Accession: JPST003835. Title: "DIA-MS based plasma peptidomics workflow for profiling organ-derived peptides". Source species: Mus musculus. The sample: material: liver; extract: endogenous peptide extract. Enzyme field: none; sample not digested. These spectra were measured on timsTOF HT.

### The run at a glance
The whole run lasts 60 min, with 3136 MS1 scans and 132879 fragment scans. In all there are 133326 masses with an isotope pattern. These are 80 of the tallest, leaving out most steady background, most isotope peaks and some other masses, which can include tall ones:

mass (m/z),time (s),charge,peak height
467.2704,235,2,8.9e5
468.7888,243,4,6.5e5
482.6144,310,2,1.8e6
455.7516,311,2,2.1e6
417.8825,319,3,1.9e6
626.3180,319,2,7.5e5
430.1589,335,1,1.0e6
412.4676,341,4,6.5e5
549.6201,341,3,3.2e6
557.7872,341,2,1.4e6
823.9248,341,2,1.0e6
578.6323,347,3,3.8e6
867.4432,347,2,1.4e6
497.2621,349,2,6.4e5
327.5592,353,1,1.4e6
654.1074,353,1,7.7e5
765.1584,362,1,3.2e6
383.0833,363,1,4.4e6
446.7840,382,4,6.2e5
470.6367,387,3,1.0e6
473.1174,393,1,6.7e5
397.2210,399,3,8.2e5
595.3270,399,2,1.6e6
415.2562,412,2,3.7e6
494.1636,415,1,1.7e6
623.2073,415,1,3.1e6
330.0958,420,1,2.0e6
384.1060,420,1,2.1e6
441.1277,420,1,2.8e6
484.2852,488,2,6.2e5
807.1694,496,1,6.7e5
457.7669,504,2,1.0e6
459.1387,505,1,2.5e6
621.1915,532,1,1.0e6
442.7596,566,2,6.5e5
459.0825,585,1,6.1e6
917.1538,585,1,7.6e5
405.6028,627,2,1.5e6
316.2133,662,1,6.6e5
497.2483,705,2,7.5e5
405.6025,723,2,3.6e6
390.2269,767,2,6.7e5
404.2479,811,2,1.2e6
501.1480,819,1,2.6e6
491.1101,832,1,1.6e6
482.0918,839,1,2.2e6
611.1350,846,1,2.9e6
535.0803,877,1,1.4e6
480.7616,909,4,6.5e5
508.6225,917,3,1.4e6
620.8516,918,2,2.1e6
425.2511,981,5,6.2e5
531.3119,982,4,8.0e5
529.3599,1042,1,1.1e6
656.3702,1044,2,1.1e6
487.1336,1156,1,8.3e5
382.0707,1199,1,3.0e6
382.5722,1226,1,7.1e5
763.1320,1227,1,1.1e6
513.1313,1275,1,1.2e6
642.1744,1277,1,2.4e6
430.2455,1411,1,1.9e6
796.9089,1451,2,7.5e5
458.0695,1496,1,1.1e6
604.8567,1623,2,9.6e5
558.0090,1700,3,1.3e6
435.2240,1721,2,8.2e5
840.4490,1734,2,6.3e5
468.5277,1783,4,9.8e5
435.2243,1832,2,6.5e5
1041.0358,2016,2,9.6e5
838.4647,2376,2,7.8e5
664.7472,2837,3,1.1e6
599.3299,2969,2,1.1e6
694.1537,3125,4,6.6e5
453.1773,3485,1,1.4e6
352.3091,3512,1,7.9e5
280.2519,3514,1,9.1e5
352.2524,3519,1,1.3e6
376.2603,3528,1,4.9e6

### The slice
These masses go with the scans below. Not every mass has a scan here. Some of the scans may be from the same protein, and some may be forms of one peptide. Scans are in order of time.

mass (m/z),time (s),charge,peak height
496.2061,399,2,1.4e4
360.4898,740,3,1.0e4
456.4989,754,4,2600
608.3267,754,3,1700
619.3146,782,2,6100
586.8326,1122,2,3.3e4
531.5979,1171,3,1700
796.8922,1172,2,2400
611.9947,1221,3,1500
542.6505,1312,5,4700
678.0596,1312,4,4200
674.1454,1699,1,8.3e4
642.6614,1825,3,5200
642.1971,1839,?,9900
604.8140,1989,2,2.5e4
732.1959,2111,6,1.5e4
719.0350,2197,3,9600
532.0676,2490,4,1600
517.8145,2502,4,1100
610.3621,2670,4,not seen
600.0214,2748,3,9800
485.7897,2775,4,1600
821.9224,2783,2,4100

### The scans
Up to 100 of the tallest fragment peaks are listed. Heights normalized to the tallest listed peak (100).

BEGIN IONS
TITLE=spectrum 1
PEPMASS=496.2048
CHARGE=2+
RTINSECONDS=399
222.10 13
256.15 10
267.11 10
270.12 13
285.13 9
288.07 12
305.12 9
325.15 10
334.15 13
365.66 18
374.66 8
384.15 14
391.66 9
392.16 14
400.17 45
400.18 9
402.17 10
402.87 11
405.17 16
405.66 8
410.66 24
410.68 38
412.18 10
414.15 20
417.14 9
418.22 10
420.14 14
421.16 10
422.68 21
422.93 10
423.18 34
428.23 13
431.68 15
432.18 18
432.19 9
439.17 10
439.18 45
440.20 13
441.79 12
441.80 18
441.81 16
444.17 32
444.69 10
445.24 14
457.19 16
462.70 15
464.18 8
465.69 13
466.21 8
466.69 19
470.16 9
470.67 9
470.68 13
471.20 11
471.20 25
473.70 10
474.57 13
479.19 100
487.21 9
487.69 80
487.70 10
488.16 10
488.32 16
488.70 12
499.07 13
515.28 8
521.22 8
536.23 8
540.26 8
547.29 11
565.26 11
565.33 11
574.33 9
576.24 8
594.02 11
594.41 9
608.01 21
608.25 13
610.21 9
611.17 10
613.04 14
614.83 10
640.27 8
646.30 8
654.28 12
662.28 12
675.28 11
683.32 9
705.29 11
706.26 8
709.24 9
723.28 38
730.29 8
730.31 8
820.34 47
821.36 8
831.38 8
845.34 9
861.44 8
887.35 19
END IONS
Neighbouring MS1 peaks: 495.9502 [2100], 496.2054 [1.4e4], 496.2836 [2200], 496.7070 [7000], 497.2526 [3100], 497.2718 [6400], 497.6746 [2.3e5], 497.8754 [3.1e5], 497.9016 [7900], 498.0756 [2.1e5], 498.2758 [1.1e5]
Likeliest peptide: NGPDHWHE, 0.99
Source protein: Carbonic anhydrase 3 (Ca3, P16015)
Fragment ions: 267.11 = y2-H2O; 285.13 = y2; 384.15 = b4; 410.68 = y6++; 422.68 = b7++; 439.18 = y7++; 471.20 = y3; 487.21 = precursor-H2O++; 487.69 = precursor-NH3++; 521.22 = b5; 576.24 = DHWH internal; 608.25 = y4; 723.28 = y5; 820.34 = y6

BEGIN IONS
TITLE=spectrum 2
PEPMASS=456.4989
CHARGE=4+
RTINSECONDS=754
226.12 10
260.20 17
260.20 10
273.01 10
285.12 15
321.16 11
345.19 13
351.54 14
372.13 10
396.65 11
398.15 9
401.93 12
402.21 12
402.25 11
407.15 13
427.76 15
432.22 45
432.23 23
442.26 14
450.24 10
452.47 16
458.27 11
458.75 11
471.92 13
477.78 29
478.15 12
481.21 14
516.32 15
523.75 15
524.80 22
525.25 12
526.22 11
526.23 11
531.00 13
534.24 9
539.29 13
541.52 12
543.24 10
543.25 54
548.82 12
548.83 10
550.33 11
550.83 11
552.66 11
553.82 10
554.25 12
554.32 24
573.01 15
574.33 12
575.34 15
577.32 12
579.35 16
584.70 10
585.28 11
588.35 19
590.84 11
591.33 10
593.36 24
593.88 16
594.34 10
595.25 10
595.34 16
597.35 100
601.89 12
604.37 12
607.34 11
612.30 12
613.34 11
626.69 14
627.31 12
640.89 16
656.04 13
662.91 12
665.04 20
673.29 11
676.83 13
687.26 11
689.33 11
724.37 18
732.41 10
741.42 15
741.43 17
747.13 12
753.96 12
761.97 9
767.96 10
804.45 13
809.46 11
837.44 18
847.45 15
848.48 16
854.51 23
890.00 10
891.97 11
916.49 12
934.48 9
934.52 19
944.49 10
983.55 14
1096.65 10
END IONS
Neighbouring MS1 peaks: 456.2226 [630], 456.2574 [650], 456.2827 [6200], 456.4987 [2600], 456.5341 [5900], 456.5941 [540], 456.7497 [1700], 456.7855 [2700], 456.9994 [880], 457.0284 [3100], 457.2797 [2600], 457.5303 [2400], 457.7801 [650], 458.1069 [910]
Likeliest peptide: KGDNQSPIELHTKDIK, 0.99
Source protein: Carbonic anhydrase 3 (Ca3, P16015)
Fragment ions: 260.20 = y2; 427.76 = y7++; 525.25 = b5-H2O; 526.23 = b5-NH3; 543.25 = b5; 548.82 = y9++; 588.35 = y10-H2O++; 597.35 = y10++; 604.37 = y5; 741.42 = y6; 854.51 = y7; 983.55 = y8; 1096.65 = y9

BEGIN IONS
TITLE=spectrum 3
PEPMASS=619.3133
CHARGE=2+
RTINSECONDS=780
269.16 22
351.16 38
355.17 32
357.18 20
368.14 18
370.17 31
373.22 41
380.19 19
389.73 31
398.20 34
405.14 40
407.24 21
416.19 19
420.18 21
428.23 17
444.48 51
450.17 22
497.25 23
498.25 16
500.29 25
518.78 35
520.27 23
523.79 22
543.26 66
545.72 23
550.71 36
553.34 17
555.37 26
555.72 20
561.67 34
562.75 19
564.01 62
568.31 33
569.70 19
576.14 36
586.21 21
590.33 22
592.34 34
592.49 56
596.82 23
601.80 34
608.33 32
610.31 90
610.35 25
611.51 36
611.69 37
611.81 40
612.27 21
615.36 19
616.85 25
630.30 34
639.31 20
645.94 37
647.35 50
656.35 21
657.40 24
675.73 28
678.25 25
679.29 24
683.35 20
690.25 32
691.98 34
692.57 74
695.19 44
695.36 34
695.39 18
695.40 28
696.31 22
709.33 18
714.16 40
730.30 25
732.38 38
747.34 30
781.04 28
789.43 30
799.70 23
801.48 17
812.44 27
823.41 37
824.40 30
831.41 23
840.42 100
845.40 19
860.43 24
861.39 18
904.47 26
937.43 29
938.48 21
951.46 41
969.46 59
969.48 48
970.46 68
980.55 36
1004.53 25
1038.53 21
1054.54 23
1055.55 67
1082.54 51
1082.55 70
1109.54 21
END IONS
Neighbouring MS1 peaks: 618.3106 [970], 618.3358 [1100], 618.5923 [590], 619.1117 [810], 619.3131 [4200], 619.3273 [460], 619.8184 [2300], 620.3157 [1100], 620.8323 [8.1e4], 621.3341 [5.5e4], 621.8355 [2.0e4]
Relative to scan 2, this peptide measures about 585.35 Da lighter. Recurring here: that scan's b5. Shifted by that mass: scan 2's y7 to 269.16 (y2 here), y8 to 398.20 (y3 here).
Likeliest peptide: KGDNQSPIELH, 0.95
Source protein: Carbonic anhydrase 3 (Ca3, P16015)
Fragment ions: 269.16 = y2; 355.17 = b7-H2O++; 380.19 = y3-H2O; 398.20 = y3; 543.26 = b5; 590.33 = y5-H2O; 608.33 = y5; 610.31 = precursor-H2O++; 612.27 = b6-H2O; 695.36 = y6; 709.33 = b7-H2O; 840.42 = b8; 951.46 = b9-H2O; 969.46 = b9; 970.46 = b9 M+1; 1082.55 = b10; 1109.54 = y10

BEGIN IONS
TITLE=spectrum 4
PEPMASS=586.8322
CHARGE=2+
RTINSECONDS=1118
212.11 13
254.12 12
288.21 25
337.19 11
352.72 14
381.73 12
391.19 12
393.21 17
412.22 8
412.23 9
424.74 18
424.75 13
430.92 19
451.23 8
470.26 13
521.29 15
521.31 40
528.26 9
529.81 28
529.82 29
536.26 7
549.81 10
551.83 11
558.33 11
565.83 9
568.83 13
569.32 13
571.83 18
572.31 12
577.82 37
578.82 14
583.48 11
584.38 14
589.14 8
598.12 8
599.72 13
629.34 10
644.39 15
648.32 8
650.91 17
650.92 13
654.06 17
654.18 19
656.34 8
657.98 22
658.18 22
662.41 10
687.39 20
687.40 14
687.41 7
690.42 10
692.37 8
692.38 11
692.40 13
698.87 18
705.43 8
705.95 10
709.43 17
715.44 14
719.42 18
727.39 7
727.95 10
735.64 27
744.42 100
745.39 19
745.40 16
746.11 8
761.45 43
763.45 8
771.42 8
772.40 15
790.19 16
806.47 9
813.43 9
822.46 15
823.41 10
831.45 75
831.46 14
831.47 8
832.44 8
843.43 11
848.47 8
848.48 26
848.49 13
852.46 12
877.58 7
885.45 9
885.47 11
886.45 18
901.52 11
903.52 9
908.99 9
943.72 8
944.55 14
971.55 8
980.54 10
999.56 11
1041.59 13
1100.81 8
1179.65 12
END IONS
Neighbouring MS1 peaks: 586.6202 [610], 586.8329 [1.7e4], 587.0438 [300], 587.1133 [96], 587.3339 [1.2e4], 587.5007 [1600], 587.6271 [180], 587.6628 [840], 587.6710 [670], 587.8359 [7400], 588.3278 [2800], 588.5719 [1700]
Likeliest peptide: GGPLSGPYRLR, 0.99
Source protein: Carbonic anhydrase 3 (Ca3, P16015)
Fragment ions: 288.21 = y2; 352.72 = y5++; 412.22 = b5; 424.74 = y7++; 451.23 = b6-H2O; 521.29 = y9-NH3++; 529.81 = y9++; 549.81 = y10-NH3++; 558.33 = y10++; 577.82 = precursor-H2O++; 687.40 = y5-NH3; 744.42 = y6-NH3; 761.45 = y6; 831.45 = y7-NH3; 848.47 = y7; 885.45 = b9; 980.54 = b10-H2O; 1041.59 = y9-NH3

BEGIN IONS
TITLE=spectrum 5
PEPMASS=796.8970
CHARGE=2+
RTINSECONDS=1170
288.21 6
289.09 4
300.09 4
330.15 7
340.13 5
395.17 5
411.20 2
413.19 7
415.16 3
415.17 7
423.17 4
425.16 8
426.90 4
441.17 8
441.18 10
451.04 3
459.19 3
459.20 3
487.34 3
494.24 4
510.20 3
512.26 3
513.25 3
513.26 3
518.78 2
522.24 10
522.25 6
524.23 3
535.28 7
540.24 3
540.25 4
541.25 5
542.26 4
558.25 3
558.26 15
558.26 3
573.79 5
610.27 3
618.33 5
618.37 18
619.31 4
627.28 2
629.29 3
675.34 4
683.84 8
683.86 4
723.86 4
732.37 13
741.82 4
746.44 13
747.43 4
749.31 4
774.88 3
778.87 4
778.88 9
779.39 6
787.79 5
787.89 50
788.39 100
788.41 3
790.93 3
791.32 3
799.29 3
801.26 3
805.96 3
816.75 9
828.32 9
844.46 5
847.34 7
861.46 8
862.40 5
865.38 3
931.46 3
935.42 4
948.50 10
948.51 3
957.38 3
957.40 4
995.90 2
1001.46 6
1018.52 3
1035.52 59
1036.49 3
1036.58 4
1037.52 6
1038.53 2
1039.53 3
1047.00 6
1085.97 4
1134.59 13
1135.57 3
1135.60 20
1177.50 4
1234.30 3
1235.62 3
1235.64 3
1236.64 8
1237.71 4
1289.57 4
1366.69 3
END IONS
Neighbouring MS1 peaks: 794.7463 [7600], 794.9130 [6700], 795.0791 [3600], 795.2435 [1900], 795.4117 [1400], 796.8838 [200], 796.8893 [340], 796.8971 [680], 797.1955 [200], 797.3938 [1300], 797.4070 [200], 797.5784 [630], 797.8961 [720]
Likeliest peptide: EPMTVSSDQMAKLR, 0.99
Source protein: Carbonic anhydrase 3 (Ca3, P16015)
Fragment ions: 330.15 = a3; 340.13 = b3-H2O; 441.18 = b4-H2O; 459.19 = b4; 487.34 = y4; 540.25 = b5-H2O; 558.26 = b5; 618.33 = y11++; 618.37 = y5; 627.28 = b6-H2O; 675.34 = y12-NH3++; 683.84 = y12++; 723.86 = y13-NH3++; 732.37 = y13++; 746.44 = y6; 787.89 = precursor-H2O++; 788.39 = precursor-NH3++; 847.34 = b8; 861.46 = y7; 931.46 = y8-NH3; 948.50 = y8; 957.40 = b9-H2O; 1035.52 = y9; 1134.59 = y10; 1177.50 = b11; 1235.64 = y11; 1366.69 = y12

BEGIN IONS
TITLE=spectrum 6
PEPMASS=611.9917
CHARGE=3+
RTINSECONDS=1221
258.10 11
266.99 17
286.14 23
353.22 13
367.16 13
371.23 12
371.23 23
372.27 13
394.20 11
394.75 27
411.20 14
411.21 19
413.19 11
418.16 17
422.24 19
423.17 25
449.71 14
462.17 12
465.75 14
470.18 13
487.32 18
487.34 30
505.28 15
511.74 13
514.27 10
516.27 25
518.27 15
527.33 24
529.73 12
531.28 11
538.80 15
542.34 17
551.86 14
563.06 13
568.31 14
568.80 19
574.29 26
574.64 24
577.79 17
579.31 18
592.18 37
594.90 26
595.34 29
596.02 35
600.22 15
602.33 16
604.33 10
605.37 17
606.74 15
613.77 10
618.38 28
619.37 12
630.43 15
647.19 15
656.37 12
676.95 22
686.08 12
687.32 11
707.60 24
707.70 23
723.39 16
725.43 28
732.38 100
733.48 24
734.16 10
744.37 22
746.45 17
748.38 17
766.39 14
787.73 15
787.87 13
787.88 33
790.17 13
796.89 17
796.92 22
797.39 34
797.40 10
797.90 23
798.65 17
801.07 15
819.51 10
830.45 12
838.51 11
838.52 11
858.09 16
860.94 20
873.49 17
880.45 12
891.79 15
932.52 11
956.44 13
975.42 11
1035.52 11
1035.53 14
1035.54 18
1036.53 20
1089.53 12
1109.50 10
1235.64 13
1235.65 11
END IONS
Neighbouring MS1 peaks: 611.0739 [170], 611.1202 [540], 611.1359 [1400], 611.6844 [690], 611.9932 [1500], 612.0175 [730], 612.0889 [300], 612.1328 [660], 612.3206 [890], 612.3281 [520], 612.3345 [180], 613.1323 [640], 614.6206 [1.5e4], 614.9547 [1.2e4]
Against scan 5, this peptide measures about 241.17 Da heavier. Shared peaks include that scan's y4, y5, y6, y9, y11 and y13++.
Likeliest peptide: LKEPMTVSSDQMAKLR, 0.99
Source protein: Carbonic anhydrase 3 (Ca3, P16015)
Fragment ions: 353.22 = b3-H2O; 371.23 = b3; 465.75 = y8-H2O++; 487.34 = y4; 518.27 = y9++; 574.29 = y15+++; 618.38 = y5; 732.38 = y13++; 746.45 = y6; 787.88 = y14-H2O++; 796.89 = y14++; 860.94 = y15++; 1035.53 = y9; 1235.64 = y11

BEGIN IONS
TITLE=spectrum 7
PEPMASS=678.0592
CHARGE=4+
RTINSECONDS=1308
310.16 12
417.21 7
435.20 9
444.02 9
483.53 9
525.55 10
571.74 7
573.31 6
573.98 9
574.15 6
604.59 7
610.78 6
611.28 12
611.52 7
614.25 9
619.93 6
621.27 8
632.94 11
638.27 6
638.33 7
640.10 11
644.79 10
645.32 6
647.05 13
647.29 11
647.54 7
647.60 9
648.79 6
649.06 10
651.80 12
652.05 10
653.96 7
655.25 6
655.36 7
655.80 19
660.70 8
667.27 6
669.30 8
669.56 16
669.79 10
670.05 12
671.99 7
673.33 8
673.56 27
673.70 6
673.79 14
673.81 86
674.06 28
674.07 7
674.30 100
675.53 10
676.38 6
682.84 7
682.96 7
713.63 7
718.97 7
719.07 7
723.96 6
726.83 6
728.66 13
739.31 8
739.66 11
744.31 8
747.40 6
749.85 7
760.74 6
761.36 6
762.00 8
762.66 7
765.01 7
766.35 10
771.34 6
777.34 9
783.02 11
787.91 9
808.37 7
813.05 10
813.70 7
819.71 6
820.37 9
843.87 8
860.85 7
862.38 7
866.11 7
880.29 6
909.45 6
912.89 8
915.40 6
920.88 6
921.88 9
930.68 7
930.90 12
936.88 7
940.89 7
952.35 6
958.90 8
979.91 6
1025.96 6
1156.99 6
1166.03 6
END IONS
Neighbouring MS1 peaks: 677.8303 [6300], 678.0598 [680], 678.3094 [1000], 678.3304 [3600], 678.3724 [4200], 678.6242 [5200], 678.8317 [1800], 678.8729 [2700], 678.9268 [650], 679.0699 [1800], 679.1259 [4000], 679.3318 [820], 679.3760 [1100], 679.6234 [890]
Likeliest peptide: QFHLHWGSSDDHGSEHTVDGVKYA, 0.90
Source protein: Carbonic anhydrase 3 (Ca3, P16015)
Fragment ions: 619.93 = b16+++; 645.32 = b5-H2O; 673.56 = precursor-H2O++++; 673.81 = precursor-NH3++++; 674.06 = precursor-NH3++++ M+1; 682.96 = y19+++; 728.66 = y20+++; 744.31 = b13-NH3++; 766.35 = y21+++; 819.71 = b22+++; 860.85 = b15++; 920.88 = b16-NH3++; 921.88 = y18-H2O++; 930.90 = y18++; 979.91 = b17++

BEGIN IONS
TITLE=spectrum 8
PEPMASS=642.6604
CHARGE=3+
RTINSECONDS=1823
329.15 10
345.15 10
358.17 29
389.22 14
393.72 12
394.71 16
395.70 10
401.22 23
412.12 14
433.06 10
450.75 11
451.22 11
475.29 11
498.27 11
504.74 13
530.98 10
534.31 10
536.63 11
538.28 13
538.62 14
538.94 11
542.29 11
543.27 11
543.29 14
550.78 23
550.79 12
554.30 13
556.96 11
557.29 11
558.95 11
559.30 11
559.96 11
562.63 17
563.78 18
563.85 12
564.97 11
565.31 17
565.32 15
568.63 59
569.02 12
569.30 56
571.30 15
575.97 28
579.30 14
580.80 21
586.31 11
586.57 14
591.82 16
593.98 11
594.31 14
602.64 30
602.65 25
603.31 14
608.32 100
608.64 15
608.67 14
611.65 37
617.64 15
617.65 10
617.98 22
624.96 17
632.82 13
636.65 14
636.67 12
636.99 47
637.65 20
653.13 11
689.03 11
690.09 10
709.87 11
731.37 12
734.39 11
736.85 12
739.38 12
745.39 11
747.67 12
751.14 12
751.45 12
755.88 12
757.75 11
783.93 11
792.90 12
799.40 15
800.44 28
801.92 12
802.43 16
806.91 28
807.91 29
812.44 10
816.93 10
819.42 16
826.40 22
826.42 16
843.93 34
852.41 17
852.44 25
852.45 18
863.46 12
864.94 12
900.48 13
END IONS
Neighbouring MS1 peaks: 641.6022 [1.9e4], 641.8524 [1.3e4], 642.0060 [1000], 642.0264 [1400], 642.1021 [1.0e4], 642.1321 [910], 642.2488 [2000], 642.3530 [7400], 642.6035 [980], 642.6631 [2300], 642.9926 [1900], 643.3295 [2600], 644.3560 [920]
Likeliest peptide: AELHLVHWNPKYNTFG, 0.90
Source protein: Carbonic anhydrase 3 (Ca3, P16015)
Fragment ions: 550.78 = b9++; 563.78 = y9++; 575.97 = y14+++; 636.65 = precursor-H2O+++; 636.99 = precursor-NH3+++; 792.90 = b13-H2O++; 800.44 = b7; 801.92 = b13++; 806.91 = y13++; 826.40 = y7; 843.93 = b14-NH3++; 852.44 = b14++; 863.46 = y14++

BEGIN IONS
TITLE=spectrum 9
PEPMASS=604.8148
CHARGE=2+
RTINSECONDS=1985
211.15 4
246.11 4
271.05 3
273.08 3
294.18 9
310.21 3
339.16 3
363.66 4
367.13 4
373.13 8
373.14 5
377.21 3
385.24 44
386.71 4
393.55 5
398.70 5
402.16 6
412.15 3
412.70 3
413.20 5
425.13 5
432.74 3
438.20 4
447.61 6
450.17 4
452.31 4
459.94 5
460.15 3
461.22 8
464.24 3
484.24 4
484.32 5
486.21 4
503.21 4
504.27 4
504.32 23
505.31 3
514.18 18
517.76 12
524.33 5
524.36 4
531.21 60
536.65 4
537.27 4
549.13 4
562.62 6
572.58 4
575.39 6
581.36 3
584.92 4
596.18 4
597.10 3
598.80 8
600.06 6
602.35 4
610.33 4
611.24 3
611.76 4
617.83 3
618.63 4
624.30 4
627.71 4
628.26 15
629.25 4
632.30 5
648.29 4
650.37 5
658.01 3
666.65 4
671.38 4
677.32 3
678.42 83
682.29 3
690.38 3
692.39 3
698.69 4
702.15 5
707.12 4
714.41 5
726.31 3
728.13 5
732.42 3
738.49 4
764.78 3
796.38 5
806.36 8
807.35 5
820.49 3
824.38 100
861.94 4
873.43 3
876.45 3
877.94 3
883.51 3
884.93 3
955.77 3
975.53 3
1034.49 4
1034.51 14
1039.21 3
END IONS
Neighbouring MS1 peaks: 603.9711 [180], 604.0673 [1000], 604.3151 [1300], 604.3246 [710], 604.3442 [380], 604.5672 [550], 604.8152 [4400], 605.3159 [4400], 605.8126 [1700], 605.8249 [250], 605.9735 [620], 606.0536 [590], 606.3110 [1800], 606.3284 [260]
Likeliest peptide: SAENEPPVPLVG, 0.99
Source protein: Carbonic anhydrase 3 (Ca3, P16015)
Fragment ions: 294.18 = PPV internal; 310.21 = VPL internal; 373.14 = ENE internal; 385.24 = y4; 402.16 = b4; 484.32 = y5; 503.21 = a5; 504.32 = PPVPL internal; 514.18 = b5-NH3; 531.21 = b5; 581.36 = y6; 611.24 = b6-NH3; 628.26 = b6; 678.42 = y7; 796.38 = a8; 806.36 = b8-H2O; 807.35 = b8-NH3; 824.38 = b8; 1034.51 = b10

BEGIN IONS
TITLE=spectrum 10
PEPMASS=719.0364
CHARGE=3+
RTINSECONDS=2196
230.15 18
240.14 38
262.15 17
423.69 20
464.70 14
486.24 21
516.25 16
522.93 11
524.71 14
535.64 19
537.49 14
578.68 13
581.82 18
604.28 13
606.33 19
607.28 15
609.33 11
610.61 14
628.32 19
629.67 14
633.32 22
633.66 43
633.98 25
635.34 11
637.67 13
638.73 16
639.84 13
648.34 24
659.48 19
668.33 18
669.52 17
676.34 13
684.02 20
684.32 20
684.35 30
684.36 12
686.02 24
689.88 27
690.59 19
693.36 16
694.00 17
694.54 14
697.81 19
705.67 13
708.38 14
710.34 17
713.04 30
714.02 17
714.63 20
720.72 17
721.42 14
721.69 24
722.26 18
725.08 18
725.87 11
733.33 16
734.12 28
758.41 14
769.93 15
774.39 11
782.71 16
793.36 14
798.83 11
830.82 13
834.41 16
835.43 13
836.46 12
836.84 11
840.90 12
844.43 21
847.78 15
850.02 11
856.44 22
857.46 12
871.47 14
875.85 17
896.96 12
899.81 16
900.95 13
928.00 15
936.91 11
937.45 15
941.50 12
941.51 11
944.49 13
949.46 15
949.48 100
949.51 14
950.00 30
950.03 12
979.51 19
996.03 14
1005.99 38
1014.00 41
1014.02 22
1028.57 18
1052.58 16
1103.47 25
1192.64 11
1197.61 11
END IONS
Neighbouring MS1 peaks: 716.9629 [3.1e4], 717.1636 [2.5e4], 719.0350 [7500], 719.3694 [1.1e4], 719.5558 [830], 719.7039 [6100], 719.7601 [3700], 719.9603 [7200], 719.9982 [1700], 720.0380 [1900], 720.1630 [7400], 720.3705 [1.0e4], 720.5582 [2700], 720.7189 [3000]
Likeliest peptide: KEPMTVSSDQMAKLRSLFS, 0.90
Source protein: Carbonic anhydrase 3 (Ca3, P16015)
Fragment ions: 230.15 = a2; 240.14 = b2-H2O; 486.24 = b4; 516.25 = PMTVS internal; 581.82 = y10-H2O++; 609.33 = y5; 633.32 = y17+++; 633.66 = y17+++ M+1; 639.84 = y11-NH3++; 648.34 = y11++; 668.33 = b6-H2O; 676.34 = y18+++; 713.04 = precursor-H2O+++; 835.43 = y15++; 900.95 = y16++; 949.48 = y17++; 1014.00 = y18++; 1052.58 = y9

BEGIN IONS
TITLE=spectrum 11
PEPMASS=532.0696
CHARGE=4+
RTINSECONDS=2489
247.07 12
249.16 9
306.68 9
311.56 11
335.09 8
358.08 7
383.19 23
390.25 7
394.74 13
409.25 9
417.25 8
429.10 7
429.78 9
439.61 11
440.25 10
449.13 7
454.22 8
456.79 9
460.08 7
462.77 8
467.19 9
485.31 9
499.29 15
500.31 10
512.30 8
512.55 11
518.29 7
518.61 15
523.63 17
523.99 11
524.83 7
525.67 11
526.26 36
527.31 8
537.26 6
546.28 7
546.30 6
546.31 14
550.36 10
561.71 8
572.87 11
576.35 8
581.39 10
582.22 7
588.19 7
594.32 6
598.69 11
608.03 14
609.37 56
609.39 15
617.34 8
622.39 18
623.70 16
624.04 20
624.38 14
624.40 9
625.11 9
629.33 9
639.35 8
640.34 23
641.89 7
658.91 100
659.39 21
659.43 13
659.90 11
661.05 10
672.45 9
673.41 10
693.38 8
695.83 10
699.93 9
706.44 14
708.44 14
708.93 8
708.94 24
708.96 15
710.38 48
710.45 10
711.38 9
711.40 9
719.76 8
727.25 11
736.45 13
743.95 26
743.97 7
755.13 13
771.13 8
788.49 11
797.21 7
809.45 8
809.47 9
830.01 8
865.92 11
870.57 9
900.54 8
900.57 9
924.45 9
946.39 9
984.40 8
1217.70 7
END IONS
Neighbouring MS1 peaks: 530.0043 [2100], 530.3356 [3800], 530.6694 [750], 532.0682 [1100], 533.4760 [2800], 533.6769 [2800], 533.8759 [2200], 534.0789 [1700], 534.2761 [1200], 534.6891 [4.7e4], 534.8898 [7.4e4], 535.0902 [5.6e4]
Likeliest peptide: KQPDGIAVVGIFLKIGREKG, 0.90
Source protein: Carbonic anhydrase 3 (Ca3, P16015)
Fragment ions: 383.19 = PDGI internal; 439.61 = y12+++; 526.26 = b5; 546.30 = y5; 609.37 = y11++; 623.70 = y18+++; 624.04 = y18+++ M+1; 639.35 = b6; 658.91 = y12++; 659.39 = y6; 699.93 = y13-NH3++; 708.44 = y13++; 708.94 = y13++ M+1; 710.38 = b7; 743.95 = y14++; 809.45 = b8; 900.57 = y8

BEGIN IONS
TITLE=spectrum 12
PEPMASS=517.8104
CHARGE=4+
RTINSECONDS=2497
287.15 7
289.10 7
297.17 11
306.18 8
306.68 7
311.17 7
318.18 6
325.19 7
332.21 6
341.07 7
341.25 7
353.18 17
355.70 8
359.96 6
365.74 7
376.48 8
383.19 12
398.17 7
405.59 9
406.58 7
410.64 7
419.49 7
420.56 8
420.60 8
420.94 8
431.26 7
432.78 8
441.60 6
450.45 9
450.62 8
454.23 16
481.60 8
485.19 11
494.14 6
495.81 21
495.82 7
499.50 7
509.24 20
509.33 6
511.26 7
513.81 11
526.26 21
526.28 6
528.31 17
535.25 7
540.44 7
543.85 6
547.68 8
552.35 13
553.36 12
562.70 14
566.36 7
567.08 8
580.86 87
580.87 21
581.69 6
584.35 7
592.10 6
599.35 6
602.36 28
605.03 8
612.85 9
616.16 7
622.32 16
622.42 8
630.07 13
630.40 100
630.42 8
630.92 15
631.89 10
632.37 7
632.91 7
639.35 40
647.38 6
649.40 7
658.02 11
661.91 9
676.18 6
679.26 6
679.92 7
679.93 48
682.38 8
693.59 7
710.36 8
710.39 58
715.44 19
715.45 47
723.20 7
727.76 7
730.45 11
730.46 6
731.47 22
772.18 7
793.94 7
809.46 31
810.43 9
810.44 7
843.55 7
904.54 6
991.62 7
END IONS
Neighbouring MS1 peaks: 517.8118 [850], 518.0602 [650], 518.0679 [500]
Relative to scan 11, this peptide measures about 57.04 Da lighter. The peaks in common include scan 11's b5, b6, b7 and b8. Moved by the same mass, divided by the ion's charge: scan 11's y6 to 602.36 (y5 here), y11++ to 580.86 (y10++ here), y12++ to 630.40 (y11++ here), y12+++ to 420.60 (y11+++ here), y13++ to 679.93 (y12++ here).
Likeliest peptide: KQPDGIAVVGIFLKIGREK, 0.99
Source protein: Carbonic anhydrase 3 (Ca3, P16015)
Fragment ions: 311.17 = b6-H2O++; 355.70 = b7++; 365.74 = y6++; 383.19 = PDGI internal; 398.17 = QPDG internal; 420.60 = y11+++; 420.94 = y11+++ M+1; 431.26 = GIFL internal; 454.23 = PDGIA internal; 495.81 = y8++; 509.24 = b5-NH3; 526.26 = b5; 552.35 = y9++; 580.86 = y10++; 584.35 = y5-H2O; 602.36 = y5; 622.32 = b6-NH3; 630.40 = y11++; 639.35 = b6; 647.38 = y18+++; 679.93 = y12++; 710.39 = b7; 715.45 = y13++; 730.45 = y6; 809.46 = b8; 843.55 = y7

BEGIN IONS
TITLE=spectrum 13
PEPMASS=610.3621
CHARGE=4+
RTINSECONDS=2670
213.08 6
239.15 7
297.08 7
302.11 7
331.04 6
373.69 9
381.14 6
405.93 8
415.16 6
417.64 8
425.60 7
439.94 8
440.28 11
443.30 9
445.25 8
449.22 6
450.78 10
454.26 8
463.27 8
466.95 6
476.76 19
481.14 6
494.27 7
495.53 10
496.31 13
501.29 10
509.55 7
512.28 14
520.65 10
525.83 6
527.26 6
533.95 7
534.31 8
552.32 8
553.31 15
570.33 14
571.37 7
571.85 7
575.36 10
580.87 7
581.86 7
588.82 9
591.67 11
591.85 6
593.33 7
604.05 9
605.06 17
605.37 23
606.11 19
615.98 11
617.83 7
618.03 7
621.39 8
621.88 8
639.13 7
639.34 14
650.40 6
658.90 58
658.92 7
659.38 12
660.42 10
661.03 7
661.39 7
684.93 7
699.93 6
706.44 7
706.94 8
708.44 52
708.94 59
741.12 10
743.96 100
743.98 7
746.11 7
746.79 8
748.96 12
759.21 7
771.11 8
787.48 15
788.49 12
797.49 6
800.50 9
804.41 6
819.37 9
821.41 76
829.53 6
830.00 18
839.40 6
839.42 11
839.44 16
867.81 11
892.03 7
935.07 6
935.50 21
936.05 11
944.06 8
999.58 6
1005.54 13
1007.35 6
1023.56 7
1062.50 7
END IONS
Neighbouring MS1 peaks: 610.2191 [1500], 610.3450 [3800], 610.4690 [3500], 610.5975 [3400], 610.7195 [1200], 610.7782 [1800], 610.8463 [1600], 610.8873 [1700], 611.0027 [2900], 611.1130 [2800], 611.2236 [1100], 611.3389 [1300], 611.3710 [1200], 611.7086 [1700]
Against scan 11, the neutral mass is about 313.17 Da heavier. The peaks in common include that scan's y6, y12++, y13++ and y14++. Shifted by that mass: scan 11's b5 to 839.42 (b8 here), b7 to 1023.56 (b10 here).
Likeliest peptide: EALKQPDGIAVVGIFLKIGREKG, 0.90
Source protein: Carbonic anhydrase 3 (Ca3, P16015)
Fragment ions: 450.78 = y8++; 476.76 = b9++; 496.31 = y14+++; 512.28 = b10++; 552.32 = b5-H2O; 570.33 = b5; 571.85 = y10-H2O++; 580.87 = y10++; 606.11 = precursor-NH3++++; 650.40 = y12-NH3++; 658.90 = y12++; 659.38 = y6; 699.93 = y13-NH3++; 708.44 = y13++; 708.94 = y13++ M+1; 743.96 = y14++; 746.79 = y21+++; 787.48 = y7; 800.50 = y15++; 821.41 = b8-H2O; 839.42 = b8; 935.07 = y18++; 935.50 = b9-NH3; 1005.54 = b10-H2O; 1023.56 = b10

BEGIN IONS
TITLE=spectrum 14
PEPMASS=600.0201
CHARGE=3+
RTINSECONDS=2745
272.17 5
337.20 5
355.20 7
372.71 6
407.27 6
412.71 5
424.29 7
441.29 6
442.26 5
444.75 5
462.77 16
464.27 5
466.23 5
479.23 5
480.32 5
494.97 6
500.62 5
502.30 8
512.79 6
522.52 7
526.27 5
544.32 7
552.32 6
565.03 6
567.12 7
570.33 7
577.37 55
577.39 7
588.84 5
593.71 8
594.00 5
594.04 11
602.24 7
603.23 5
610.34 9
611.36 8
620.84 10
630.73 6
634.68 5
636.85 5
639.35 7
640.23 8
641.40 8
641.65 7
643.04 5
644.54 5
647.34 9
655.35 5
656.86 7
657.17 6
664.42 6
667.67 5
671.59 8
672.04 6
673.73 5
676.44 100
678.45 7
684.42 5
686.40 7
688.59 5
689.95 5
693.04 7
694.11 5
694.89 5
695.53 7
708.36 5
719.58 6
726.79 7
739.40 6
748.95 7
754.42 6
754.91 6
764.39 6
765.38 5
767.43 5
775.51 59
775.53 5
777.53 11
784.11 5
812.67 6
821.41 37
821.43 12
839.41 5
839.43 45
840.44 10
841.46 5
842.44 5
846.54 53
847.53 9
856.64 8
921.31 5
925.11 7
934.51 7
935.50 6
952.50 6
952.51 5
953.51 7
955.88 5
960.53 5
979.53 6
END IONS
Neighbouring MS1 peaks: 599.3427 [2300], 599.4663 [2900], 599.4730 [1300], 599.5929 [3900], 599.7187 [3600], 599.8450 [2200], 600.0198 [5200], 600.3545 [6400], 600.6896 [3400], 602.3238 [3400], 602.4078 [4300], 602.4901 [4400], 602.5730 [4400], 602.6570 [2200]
Compared with scan 13, this peptide measures about 640.38 Da lighter. Recurring here: scan 13's b5 and b8. Shifted by that mass, divided by the ion's charge: scan 13's y15++ to 480.32 (y9++ here).
Likeliest peptide: EALKQPDGIAVVGIFLK, 0.99
Source protein: Carbonic anhydrase 3 (Ca3, P16015)
Fragment ions: 407.27 = y3; 480.32 = y9++; 552.32 = b5-H2O; 570.33 = b5; 577.37 = y5; 611.36 = b12++; 676.44 = y6; 764.39 = b7-H2O; 765.38 = b7-NH3; 775.51 = y7; 821.41 = b8-H2O; 839.43 = b8; 846.54 = y8; 934.51 = b9-H2O; 935.50 = b9-NH3; 952.51 = b9; 953.51 = b9 M+1

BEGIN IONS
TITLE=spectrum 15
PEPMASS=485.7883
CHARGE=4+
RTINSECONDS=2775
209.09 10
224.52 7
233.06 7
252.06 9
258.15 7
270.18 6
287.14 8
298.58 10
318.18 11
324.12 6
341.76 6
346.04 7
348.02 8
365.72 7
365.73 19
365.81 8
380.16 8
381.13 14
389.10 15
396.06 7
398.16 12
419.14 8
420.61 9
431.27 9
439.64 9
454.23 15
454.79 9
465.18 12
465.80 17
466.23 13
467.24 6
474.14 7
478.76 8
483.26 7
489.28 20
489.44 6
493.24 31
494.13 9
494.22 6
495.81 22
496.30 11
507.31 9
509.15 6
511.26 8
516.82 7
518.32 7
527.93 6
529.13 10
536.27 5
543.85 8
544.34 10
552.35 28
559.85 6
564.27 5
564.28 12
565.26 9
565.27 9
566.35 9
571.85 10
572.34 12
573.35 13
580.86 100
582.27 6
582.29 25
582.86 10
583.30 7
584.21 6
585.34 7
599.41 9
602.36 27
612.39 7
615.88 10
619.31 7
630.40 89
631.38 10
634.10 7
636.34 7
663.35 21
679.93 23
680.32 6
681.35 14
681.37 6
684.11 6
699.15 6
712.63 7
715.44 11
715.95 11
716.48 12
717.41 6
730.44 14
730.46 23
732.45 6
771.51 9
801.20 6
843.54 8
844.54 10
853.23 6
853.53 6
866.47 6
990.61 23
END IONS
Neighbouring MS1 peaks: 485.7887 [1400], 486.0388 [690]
Compared with scan 12, the neutral mass is about 128.09 Da lighter. Shared peaks include that scan's y7, y8++, y9++, y10++, y11++, y11+++, y12++ and y13++. Moved by the same mass: that scan's b6 to 511.26 (b5 here), b7 to 582.29 (b6 here), b8 to 681.35 (b7 here).
Likeliest peptide: QPDGIAVVGIFLKIGREK, 0.99
Source protein: Carbonic anhydrase 3 (Ca3, P16015)
Fragment ions: 209.09 = b2-NH3; 258.15 = y2-H2O; 270.18 = AVV internal; 318.18 = GIF internal; 324.12 = b3-NH3; 365.73 = y6++; 380.16 = b4-H2O; 381.13 = b4-NH3; 398.16 = b4; 420.61 = y11+++; 431.27 = GIFL internal; 454.23 = PDGIA internal; 489.28 = y4; 493.24 = b5-H2O; 494.22 = b5-NH3; 495.81 = y8++; 511.26 = b5; 552.35 = y9++; 564.27 = b6-H2O; 565.26 = b6-NH3; 571.85 = y10-H2O++; 572.34 = y16+++; 580.86 = y10++; 582.29 = b6; 585.34 = y5-NH3; 602.36 = y5; 630.40 = y11++; 663.35 = b7-H2O; 679.93 = y12++; 681.35 = b7; 715.44 = y13++; 715.95 = y13++ M+1; 730.46 = y6; 843.54 = y7; 990.61 = y8

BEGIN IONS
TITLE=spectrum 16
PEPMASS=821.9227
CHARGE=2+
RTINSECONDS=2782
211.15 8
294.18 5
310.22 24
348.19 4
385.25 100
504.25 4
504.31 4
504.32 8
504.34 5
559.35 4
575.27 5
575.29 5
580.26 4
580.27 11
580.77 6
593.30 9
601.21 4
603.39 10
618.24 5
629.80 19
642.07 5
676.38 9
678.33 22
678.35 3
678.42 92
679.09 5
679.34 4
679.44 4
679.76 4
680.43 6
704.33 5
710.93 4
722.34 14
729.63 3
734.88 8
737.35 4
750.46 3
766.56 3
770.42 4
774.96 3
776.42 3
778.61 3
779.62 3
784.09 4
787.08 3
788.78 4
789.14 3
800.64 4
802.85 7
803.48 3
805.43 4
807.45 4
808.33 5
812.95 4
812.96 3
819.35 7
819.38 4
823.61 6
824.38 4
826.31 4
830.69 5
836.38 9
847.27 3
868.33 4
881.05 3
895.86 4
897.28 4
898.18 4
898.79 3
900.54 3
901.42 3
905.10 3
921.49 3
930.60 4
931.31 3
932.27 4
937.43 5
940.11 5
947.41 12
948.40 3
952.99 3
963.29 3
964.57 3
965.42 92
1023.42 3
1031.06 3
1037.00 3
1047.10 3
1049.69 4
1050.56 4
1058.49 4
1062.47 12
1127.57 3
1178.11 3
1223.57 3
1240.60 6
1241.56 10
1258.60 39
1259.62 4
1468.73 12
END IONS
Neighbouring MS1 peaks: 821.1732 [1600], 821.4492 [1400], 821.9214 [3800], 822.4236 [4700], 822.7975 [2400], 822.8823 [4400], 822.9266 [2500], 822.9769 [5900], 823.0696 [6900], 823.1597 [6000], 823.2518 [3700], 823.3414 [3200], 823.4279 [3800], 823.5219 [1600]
Compared with scan 9, this peptide measures about 434.22 Da heavier. The peaks in common include that scan's y4 and y7. Moved by the same mass: scan 9's b4 to 836.38 (b8 here), b5 to 965.42 (b9 here), b6 to 1062.47 (b10 here), b8 to 1258.60 (b12 here), b10 to 1468.73 (b14 here).
Likeliest peptide: SLFSSAENEPPVPLVG, 0.99
Source protein: Carbonic anhydrase 3 (Ca3, P16015)
Fragment ions: 211.15 = PL internal; 294.18 = PPV internal; 310.22 = VPL internal; 348.19 = b3; 385.25 = y4; 504.25 = b5-H2O; 504.32 = PPVPL internal; 575.29 = b6-H2O; 593.30 = b6; 603.39 = PPVPLV internal; 678.42 = y7; 704.33 = b7-H2O; 722.34 = b7; 807.45 = y8; 819.35 = b8-NH3; 836.38 = b8; 921.49 = y9; 937.43 = a9; 947.41 = b9-H2O; 948.40 = b9-NH3; 965.42 = b9; 1050.56 = y10; 1062.47 = b10; 1240.60 = b12-H2O; 1241.56 = b12-NH3; 1258.60 = b12; 1468.73 = b14

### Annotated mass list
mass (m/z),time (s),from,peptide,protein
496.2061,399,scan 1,NGPDHWHE,Ca3
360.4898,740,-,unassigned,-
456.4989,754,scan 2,KGDNQSPIELHTKDIK,Ca3
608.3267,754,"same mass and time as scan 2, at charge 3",KGDNQSPIELHTKDIK,Ca3
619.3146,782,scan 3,KGDNQSPIELH,Ca3
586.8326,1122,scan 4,GGPLSGPYRLR,Ca3
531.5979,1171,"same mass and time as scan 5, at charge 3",EPMTVSSDQMAKLR,Ca3
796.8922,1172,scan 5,EPMTVSSDQMAKLR,Ca3
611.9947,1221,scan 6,LKEPMTVSSDQMAKLR,Ca3
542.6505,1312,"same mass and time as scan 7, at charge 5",QFHLHWGSSDDHGSEHTVDGVKYA,Ca3
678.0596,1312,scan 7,QFHLHWGSSDDHGSEHTVDGVKYA,Ca3
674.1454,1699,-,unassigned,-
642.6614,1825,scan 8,AELHLVHWNPKYNTFG,Ca3
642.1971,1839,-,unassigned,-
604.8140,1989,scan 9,SAENEPPVPLVG,Ca3
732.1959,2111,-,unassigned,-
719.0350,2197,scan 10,KEPMTVSSDQMAKLRSLFS,Ca3
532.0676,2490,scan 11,KQPDGIAVVGIFLKIGREKG,Ca3
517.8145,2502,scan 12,KQPDGIAVVGIFLKIGREK,Ca3
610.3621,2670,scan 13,EALKQPDGIAVVGIFLKIGREKG,Ca3
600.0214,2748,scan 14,EALKQPDGIAVVGIFLK,Ca3
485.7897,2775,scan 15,QPDGIAVVGIFLKIGREK,Ca3
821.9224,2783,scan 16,SLFSSAENEPPVPLVG,Ca3

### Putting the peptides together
- Scans 1, 2, 3, 4, 5, 6, 7, 8, 9, 10, 11, 12, 13, 14, 15 and 16: 16 peptides of Carbonic anhydrase 3 (Ca3, P16015). These scans cover residues 11-18, 24-39, 81-154 and 211-242 of its 260 residues.